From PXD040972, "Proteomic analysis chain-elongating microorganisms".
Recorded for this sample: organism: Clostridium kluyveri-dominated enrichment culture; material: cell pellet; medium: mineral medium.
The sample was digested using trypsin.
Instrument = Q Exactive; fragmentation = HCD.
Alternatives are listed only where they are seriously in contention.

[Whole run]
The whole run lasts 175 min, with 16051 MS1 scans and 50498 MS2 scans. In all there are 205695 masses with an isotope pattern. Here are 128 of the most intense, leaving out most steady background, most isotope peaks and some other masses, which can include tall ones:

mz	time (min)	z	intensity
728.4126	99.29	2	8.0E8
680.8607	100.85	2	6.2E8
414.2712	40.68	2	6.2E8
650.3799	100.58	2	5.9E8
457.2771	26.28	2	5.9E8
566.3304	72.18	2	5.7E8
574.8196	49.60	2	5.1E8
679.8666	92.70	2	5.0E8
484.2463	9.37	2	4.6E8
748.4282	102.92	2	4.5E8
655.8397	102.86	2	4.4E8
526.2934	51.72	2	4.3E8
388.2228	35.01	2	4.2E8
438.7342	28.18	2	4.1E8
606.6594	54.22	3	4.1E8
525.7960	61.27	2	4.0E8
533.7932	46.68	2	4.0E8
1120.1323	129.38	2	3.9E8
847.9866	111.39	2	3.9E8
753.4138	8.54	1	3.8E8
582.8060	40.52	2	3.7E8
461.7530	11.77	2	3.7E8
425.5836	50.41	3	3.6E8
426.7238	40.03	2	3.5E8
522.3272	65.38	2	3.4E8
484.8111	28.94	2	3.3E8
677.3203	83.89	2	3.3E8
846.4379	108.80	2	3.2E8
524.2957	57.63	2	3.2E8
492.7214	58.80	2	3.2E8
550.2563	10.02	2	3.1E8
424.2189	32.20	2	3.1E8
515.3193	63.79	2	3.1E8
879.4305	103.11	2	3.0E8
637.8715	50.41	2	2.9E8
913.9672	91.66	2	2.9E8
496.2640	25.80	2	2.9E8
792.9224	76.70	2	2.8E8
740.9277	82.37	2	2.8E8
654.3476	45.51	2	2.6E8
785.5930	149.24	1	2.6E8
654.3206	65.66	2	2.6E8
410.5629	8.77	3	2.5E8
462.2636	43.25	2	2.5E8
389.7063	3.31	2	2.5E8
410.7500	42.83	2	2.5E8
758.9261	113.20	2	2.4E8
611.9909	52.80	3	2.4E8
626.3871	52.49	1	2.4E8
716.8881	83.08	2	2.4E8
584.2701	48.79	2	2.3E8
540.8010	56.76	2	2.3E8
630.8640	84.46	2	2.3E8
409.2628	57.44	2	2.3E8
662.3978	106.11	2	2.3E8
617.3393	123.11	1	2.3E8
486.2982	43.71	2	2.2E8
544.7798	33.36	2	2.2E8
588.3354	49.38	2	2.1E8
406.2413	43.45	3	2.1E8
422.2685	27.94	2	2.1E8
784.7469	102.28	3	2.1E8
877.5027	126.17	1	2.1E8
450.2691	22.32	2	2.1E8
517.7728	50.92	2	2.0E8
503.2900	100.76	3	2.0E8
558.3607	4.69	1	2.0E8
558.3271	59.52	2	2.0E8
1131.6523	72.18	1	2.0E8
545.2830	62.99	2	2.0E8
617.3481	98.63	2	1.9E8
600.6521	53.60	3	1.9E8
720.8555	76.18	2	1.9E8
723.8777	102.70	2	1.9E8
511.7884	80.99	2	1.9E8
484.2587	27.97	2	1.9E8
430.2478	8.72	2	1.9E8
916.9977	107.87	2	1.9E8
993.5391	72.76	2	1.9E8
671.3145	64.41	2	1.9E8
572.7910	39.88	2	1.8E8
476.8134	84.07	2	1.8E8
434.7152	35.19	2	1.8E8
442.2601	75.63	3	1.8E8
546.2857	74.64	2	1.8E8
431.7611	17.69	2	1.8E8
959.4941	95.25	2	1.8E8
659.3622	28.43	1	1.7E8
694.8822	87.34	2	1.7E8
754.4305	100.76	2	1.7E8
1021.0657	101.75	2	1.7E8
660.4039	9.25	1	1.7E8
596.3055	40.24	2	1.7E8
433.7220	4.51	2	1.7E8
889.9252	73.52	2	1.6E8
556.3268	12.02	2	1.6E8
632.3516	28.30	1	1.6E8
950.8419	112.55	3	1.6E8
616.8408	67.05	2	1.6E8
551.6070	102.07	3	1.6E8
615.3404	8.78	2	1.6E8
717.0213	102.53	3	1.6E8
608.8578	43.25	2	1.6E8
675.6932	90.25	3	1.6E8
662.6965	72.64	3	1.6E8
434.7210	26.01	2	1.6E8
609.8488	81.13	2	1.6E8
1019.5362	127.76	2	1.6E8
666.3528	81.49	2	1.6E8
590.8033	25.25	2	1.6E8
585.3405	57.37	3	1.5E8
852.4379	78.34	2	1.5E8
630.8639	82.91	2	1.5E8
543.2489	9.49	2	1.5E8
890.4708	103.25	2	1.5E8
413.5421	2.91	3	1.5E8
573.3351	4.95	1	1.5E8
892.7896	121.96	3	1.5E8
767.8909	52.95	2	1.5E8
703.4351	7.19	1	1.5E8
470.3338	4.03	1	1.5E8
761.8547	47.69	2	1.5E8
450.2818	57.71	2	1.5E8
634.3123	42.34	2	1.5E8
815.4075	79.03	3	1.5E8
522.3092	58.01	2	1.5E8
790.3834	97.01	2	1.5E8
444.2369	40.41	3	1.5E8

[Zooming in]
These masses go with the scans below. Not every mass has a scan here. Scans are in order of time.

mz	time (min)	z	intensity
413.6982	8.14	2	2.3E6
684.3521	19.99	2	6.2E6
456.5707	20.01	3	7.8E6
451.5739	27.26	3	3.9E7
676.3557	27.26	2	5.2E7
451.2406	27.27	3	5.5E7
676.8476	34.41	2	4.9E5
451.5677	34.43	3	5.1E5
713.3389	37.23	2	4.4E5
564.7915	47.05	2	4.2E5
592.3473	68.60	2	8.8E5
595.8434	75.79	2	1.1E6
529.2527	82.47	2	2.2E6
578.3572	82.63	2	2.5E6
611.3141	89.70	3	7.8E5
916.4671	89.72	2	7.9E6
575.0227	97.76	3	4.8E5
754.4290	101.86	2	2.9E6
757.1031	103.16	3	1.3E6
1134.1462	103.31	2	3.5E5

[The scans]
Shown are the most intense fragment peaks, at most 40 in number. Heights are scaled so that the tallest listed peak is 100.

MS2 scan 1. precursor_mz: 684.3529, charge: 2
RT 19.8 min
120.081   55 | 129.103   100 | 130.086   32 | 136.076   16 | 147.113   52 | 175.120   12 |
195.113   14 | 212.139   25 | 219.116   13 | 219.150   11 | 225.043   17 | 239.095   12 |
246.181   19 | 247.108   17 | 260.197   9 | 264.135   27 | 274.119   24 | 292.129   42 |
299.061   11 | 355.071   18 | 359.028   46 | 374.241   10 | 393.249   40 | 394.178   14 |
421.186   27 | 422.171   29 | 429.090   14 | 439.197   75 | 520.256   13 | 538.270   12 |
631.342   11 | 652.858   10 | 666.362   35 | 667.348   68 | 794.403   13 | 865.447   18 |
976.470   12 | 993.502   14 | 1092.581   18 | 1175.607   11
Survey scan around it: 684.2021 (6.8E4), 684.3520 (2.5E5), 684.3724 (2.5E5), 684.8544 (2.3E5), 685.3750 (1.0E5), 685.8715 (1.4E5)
Annotated peaks:
y1+	147.113
y2+	260.197
y3+	374.241
y5+	631.342
y6+	794.403
y7+	865.447
y8+	993.502
y9+	1092.581
y1-H2O+	129.103
y1-NH3+	130.086
y9-NH3++	538.270
y10-CH4SO+	1175.607
b2-CH4SO+	212.139
imm(Y)	136.076
Best match: KM(+15.99)VQAYEQNLK
Confidence in the match: 99%

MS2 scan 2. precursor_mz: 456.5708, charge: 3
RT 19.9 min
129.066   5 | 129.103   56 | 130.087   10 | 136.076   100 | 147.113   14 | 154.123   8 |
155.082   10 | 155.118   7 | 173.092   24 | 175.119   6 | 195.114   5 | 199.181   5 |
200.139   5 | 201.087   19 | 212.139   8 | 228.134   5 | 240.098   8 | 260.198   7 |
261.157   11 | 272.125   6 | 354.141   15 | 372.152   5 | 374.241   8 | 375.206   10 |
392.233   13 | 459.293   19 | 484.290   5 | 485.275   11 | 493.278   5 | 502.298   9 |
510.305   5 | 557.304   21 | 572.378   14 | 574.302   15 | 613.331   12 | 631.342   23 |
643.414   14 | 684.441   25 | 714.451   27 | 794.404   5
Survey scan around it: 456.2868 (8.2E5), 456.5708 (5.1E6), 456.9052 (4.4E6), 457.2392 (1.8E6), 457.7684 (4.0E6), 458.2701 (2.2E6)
Same neutral mass as scan 1, in a different charge state and at about the same time. The peaks in common include scan 1's y1+, y2+, y3+, y5+ and y6+.
Annotated peaks:
y1+	147.113
y2+	260.198
y3+	374.241
y4+	502.298
y5+	631.342
y6+	794.404
b3+	375.206
b5+	574.302
y1-H2O+	129.103
y1-NH3+	130.087
y4-H2O+	484.290
y4-NH3+	485.275
y5-H2O+	613.331
b2-CH4SO+	212.139
b5-CH4SO+	510.305
int. EQN-H2O	354.141
int. EQN	372.152
imm(Y)	136.076
Best match: KM(+15.99)VQAYEQNLK
Confidence in the match: 99%

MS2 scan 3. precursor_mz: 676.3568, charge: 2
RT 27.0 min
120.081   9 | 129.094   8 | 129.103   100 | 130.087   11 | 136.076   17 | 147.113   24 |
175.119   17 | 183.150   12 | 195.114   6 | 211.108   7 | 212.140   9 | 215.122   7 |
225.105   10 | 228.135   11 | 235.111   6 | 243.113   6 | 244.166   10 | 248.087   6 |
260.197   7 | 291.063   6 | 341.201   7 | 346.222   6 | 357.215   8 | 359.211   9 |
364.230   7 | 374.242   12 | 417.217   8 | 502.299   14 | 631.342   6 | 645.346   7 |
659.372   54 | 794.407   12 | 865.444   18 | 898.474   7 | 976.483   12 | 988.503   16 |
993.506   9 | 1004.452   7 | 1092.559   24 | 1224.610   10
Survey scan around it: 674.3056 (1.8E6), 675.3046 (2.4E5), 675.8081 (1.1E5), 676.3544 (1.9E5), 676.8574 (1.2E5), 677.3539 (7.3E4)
Against scan 2, this peptide measures about 15.99 Da lighter. Recurring here: that scan's y1+, y2+, y3+, y4+, y5+ and y6+. Moved by the same mass: that scan's b3+ to 359.211.
Annotated peaks:
y1+	147.113
y2+	260.197
y3+	374.242
y4+	502.299
y5+	631.342
y6+	794.407
y7+	865.444
y8+	993.506
y9+	1092.559
b3+	359.211
y1-H2O+	129.103
y1-NH3+	130.087
y3-NH3+	357.215
y8-NH3+	976.483
b2-NH3+	243.113
b3-H2O+	341.201
imm(Y)	136.076
Best match: KMVQAYEQNLK
Confidence in the match: 99%

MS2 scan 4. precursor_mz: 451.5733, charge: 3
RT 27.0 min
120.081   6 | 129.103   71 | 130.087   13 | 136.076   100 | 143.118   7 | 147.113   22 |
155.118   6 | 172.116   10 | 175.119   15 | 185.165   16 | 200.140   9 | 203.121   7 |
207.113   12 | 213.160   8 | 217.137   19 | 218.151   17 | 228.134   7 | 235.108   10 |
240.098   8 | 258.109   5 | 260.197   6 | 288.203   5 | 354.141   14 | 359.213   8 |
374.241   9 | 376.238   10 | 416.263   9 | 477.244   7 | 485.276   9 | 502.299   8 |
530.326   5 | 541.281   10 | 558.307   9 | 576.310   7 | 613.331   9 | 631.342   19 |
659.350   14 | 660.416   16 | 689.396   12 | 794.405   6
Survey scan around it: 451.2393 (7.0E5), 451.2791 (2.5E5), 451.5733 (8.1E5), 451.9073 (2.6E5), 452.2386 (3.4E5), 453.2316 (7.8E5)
Annotated peaks:
y1+	147.113
y2+	260.197
y3+	374.241
y4+	502.299
y5+	631.342
y6+	794.405
b3+	359.213
b5+	558.307
y1-H2O+	129.103
y1-NH3+	130.087
y4-NH3+	485.276
y5-H2O+	613.331
b5-NH3+	541.281
int. VQ-CO	200.140
int. AY-CO	207.113
int. VQ	228.134
int. AY	235.108
int. EQ-H2O	240.098
int. EQ	258.109
imm(Y)	136.076
Best match: KMVQAYEQNLK as its M+1 isotope
Confidence in the match: 99%

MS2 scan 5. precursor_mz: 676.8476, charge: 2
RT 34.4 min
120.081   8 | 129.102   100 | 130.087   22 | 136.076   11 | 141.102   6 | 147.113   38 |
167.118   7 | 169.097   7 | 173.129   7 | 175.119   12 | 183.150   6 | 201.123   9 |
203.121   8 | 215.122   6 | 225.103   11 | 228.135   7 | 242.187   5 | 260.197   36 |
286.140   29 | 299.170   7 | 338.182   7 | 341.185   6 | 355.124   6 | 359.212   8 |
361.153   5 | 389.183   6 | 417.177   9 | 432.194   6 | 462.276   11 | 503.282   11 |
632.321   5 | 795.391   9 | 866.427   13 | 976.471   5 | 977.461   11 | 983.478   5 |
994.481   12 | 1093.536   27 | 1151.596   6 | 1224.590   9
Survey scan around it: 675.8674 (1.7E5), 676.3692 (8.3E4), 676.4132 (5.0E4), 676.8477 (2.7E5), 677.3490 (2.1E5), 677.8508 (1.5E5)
Relative to scan 3, this peptide measures about 0.98 Da heavier. Shared peaks include that scan's b3+, y1+ and y2+. Shifted by that mass: that scan's y4+ to 503.282, y5+ to 632.321, y6+ to 795.391, y7+ to 866.427, y8+ to 994.481.
Annotated peaks:
y1+	147.113
y2+	260.197
y4+	503.282
y5+	632.321
y6+	795.391
y7+	866.427
y8+	994.481
y9+	1093.536
y10+	1224.590
b3+	359.212
y1-H2O+	129.102
y1-NH3+	130.087
y2-H2O+	242.187
y8-H2O+	976.471
y8-NH3+	977.461
int. VQ	228.135
int. VQA	299.170
imm(Y)	136.076
Best match: KMVQAYEQN(+0.98)LK
Confidence in the match: 98%

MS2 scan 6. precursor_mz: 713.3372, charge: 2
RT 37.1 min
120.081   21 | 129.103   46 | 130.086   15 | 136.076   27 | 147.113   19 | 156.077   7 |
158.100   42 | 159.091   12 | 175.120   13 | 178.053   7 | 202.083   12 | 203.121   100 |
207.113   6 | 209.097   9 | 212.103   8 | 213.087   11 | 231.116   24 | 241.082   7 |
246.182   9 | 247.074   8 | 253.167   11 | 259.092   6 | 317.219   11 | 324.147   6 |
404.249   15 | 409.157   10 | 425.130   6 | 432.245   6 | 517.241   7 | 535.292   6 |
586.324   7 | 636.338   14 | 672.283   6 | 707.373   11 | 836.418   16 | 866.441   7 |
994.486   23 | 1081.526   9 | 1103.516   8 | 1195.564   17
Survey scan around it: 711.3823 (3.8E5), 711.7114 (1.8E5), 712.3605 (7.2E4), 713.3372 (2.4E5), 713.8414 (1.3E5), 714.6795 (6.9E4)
Annotated peaks:
y1+	147.113
y2+	246.182
y3+	317.219
y4+	404.249
y5+	535.292
y6+	636.338
y7+	707.373
y8+	836.418
y10+	994.486
y11+	1081.526
y12+	1195.564
b2+	231.116
y1-H2O+	129.103
y1-NH3+	130.086
a2+	203.121
int. NS	202.083
Best match: MVNSGTEATMSAVK
Confidence in the match: 99%

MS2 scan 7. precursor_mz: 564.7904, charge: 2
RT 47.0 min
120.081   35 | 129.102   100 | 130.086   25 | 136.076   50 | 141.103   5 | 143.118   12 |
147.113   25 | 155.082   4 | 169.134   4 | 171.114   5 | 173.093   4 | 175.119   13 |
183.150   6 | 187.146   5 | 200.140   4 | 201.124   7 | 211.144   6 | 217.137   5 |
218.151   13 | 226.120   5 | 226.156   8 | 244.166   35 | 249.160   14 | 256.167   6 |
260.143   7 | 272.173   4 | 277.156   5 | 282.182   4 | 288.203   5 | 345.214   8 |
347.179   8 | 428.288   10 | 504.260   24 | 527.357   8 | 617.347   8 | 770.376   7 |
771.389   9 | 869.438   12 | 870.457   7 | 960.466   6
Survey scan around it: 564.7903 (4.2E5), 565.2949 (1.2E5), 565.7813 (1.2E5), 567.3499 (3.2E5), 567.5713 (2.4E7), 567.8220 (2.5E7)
Annotated peaks:
y1+	147.113
y2+	244.166
y3+	345.214
y6+	770.376
y7+	869.438
b2+	260.143
y1-H2O+	129.102
y1-NH3+	130.086
y2-H2O+	226.156
imm(F)	120.081
imm(Y)	136.076
Best match: MKVDFYTPK
Confidence in the match: 90%

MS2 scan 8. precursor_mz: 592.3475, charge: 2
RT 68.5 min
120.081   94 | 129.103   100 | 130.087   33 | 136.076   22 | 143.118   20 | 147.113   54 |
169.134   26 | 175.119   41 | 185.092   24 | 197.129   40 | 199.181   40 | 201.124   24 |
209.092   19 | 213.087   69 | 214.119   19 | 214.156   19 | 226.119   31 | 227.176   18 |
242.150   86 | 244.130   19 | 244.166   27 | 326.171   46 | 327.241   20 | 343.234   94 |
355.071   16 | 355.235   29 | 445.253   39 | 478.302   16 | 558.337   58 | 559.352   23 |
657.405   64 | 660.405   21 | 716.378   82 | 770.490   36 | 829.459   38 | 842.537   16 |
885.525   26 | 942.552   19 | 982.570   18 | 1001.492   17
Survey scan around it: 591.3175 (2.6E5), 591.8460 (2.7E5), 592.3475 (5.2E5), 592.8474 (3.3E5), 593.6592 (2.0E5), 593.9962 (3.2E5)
Annotated peaks:
y1+	147.113
y3+	343.234
y7+	716.378
y8+	829.459
y9+	942.552
b3+	242.150
b4+	355.235
y1-H2O+	129.103
y1-NH3+	130.087
a3+	214.156
a4+	327.241
Best match: AGILIGQGMPVK
Confidence in the match: 90%

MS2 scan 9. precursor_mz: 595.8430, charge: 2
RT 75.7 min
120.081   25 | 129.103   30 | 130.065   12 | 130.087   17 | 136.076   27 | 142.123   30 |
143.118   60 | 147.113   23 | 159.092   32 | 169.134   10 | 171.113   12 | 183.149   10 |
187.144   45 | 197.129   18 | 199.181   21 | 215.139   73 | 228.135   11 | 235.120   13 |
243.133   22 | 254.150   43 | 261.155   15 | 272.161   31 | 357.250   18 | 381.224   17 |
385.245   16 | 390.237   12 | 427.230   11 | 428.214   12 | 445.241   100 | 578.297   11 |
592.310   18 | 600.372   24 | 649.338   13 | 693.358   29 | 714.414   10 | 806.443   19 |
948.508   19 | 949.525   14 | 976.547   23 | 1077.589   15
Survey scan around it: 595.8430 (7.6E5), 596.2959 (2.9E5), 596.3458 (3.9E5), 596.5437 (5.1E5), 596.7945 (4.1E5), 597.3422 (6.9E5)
Annotated peaks:
y1+	147.113
y2+	261.155
y4+	445.241
y5+	592.310
y6+	693.358
y7+	806.443
y9+	976.547
y10+	1077.589
b2+	215.139
b3+	272.161
b4+	385.245
y1-H2O+	129.103
y1-NH3+	130.087
y4-H2O+	427.230
y4-NH3+	428.214
b2-H2O+	197.129
b3-H2O+	254.150
a2+	187.144
a4+	357.250
int. GL-CO	143.118
int. GL	171.113
imm(F)	120.081
Best match: ITGLITFPSNK
Confidence in the match: 99%

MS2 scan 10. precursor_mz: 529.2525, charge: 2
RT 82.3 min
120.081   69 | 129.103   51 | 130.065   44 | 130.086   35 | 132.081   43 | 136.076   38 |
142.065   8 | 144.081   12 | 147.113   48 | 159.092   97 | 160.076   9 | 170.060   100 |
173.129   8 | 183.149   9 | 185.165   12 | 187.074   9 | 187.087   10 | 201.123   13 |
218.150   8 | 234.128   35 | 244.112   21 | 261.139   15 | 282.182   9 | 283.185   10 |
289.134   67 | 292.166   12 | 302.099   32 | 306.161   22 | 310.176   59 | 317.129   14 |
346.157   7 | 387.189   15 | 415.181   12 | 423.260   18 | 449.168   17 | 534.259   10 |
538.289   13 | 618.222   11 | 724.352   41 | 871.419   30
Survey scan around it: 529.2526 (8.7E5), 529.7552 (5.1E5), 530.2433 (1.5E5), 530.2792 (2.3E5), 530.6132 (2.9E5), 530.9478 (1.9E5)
Annotated peaks:
y1+	147.113
y2+	310.176
y3+	423.260
y4+	538.289
y6+	724.352
y7+	871.419
y1-H2O+	129.103
y1-NH3+	130.086
y2-H2O+	292.166
a2+	306.161
int. GED	302.099
int. GEDI	415.181
int. FGED	449.168
imm(F)	120.081
imm(Y)	136.076
imm(W)	159.092
Best match: WFGEDIYK
Confidence in the match: 98%

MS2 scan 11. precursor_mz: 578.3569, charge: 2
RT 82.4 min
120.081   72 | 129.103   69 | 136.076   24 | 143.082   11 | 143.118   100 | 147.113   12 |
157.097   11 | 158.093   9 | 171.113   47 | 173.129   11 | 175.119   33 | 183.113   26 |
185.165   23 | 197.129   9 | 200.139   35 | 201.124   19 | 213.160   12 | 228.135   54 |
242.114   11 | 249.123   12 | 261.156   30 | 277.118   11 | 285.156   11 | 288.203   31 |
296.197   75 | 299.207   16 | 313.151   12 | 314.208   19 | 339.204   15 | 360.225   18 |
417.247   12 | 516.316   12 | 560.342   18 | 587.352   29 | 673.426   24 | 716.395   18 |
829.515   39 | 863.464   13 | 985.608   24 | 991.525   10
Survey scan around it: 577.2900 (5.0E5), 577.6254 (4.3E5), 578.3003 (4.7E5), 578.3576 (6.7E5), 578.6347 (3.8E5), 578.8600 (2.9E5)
Annotated peaks:
y1+	147.113
y2+	261.156
y3+	360.225
y5+	560.342
y6+	673.426
y8+	829.515
y10+	985.608
b2+	171.113
b3+	228.135
y1-H2O+	129.103
a2+	143.118
a3+	200.139
int. LSL-H2O	296.197
int. LSL	314.208
Best match: AVGVGVLSLVNK
Confidence in the match: 99%

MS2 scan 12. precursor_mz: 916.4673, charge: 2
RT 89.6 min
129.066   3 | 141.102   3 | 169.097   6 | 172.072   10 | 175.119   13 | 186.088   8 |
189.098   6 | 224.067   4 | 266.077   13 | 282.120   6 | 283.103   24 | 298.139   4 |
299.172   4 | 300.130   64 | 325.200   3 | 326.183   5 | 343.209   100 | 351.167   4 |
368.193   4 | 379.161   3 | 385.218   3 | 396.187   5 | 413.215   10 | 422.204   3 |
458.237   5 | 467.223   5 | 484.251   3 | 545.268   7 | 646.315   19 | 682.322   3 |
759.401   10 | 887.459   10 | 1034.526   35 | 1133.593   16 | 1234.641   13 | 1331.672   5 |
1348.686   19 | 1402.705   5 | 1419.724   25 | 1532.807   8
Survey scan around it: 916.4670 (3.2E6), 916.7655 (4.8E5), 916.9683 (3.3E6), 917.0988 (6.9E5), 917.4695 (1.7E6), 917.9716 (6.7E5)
Annotated peaks:
y1+	175.119
y3+	343.209
y4+	458.237
y5+	545.268
y6+	646.315
y7+	759.401
y8+	887.459
y9+	1034.526
y10+	1133.593
y11+	1234.641
y12+	1348.686
y13+	1419.724
y14+	1532.807
b2+	172.072
b3+	300.130
b4+	413.215
b5+	484.251
y3-H2O+	325.200
y3-NH3+	326.183
y13-NH3+	1402.705
b3-H2O+	282.120
b3-NH3+	283.103
b4-NH3+	396.187
b5-NH3+	467.223
b7-NH3+	682.322
a4+	385.218
int. PA-CO	141.102
int. PA	169.097
int. GQ	186.088
int. GQI	299.172
Best match: NGQIANTVFQITSDPAR
Confidence in the match: 99%

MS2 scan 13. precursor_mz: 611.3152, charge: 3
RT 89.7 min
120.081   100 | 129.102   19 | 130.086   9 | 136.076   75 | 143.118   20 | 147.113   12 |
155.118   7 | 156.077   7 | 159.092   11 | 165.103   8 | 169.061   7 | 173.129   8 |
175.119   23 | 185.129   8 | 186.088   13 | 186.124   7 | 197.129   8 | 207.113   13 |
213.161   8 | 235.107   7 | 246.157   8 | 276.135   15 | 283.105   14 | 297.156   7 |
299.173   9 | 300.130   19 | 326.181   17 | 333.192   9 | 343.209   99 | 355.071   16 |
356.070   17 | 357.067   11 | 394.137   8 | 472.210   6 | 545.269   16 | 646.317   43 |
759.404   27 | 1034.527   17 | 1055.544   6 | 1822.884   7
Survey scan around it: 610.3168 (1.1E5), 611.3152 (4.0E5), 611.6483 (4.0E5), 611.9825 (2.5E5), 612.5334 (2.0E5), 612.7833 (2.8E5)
The same neutral mass as scan 12, in a different charge state and at about the same time. The peaks in common include scan 12's b3+, y1+, y3+, y5+, y6+, y7+ and y9+.
Annotated peaks:
y1+	175.119
y2+	246.157
y3+	343.209
y5+	545.269
y6+	646.317
y7+	759.404
y9+	1034.527
b3+	300.130
y3-NH3+	326.181
b3-NH3+	283.105
int. IA	185.129
int. GQ	186.088
int. FQ	276.135
int. GQI	299.173
imm(F)	120.081
Best match: NGQIANTVFQITSDPAR
Confidence in the match: 99%

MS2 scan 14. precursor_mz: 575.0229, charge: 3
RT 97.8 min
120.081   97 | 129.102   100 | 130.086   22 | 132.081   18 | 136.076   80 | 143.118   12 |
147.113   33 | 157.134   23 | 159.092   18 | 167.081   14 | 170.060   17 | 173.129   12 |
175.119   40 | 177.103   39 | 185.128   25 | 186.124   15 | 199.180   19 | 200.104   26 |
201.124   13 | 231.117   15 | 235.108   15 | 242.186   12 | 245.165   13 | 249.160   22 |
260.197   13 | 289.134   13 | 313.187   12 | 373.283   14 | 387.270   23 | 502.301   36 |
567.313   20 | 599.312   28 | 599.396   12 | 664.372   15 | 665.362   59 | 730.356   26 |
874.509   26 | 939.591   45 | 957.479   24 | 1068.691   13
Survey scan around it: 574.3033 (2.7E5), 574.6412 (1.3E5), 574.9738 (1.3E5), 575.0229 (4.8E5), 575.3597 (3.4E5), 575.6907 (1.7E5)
Annotated peaks:
y1+	147.113
y2+	260.197
y3+	373.283
y8+	939.591
b2+	185.128
b3+	313.187
y1-H2O+	129.102
y1-NH3+	130.086
y2-H2O+	242.186
a2+	157.134
Best match: IAQMVIKPIEQVLIK
Confidence in the match: 90%

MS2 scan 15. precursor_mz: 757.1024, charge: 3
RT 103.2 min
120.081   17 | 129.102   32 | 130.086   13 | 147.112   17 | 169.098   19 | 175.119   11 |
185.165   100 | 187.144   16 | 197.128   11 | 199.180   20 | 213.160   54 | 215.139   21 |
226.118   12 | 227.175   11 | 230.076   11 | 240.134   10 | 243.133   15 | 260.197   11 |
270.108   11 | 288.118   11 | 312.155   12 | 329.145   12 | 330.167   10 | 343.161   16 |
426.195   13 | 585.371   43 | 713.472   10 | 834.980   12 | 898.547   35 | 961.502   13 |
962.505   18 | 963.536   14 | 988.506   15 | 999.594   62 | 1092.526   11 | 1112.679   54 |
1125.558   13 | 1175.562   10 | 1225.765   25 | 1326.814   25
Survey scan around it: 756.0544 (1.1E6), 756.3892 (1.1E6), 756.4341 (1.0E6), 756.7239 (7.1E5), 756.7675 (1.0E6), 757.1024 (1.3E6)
Annotated peaks:
y1+	175.119
y5+	585.371
y6+	713.472
y8+	898.547
y9+	999.594
y10+	1112.679
y11+	1225.765
y12+	1326.814
y15++	834.980
b2+	213.160
a2+	185.165
int. LT-CO	187.144
int. PV	197.128
int. II-CO	199.180
int. LT	215.139
int. II	227.175
int. ND	230.076
int. LE	243.133
int. ESA-H2O	270.108
int. ESA	288.118
int. LES-H2O	312.155
int. VND	329.145
int. LES	330.167
int. NDL	343.161
Best match: VLESAVNDLTIITGQKPVLTR as its M+2 isotope
Confidence in the match: 95%

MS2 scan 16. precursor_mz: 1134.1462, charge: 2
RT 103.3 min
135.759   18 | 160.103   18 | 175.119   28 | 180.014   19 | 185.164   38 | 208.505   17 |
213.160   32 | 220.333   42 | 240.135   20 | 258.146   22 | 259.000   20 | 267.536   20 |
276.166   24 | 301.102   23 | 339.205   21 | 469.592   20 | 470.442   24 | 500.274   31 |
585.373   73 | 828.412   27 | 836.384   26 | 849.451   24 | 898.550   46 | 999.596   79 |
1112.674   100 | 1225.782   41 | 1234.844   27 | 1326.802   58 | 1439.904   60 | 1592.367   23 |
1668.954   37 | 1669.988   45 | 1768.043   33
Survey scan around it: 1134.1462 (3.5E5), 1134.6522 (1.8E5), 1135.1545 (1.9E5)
Annotated peaks:
y1+	175.119
y2+	276.166
y5+	585.373
y8+	898.550
y9+	999.596
y10+	1112.674
y11+	1225.782
y12+	1326.802
y13+	1439.904
y15+	1668.954
y16+	1768.043
b2+	213.160
b5+	500.274
b8+	828.412
a2+	185.164
int. SAV-H2O	240.135
int. SAV	258.146
Best match: VLESAVNDLTIITGQKPVLTR
Confidence in the match: 90%

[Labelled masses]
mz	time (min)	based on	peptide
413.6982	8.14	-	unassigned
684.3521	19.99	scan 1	KM(+15.99)VQAYEQNLK
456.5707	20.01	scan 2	KM(+15.99)VQAYEQNLK
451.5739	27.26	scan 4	KMVQAYEQNLK as its M+1 isotope
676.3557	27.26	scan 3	KMVQAYEQNLK
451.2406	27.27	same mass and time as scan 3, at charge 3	KMVQAYEQNLK
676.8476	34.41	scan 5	KMVQAYEQN(+0.98)LK
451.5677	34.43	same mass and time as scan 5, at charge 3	KMVQAYEQN(+0.98)LK
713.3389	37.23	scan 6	MVNSGTEATMSAVK
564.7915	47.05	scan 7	MKVDFYTPK
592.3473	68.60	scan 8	AGILIGQGMPVK
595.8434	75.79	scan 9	ITGLITFPSNK
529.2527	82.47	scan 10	WFGEDIYK
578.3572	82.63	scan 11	AVGVGVLSLVNK
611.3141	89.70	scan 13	NGQIANTVFQITSDPAR
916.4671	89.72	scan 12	NGQIANTVFQITSDPAR
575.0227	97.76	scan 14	IAQMVIKPIEQVLIK
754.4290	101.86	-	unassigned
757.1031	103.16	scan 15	VLESAVNDLTIITGQKPVLTR as its M+2 isotope
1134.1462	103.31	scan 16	VLESAVNDLTIITGQKPVLTR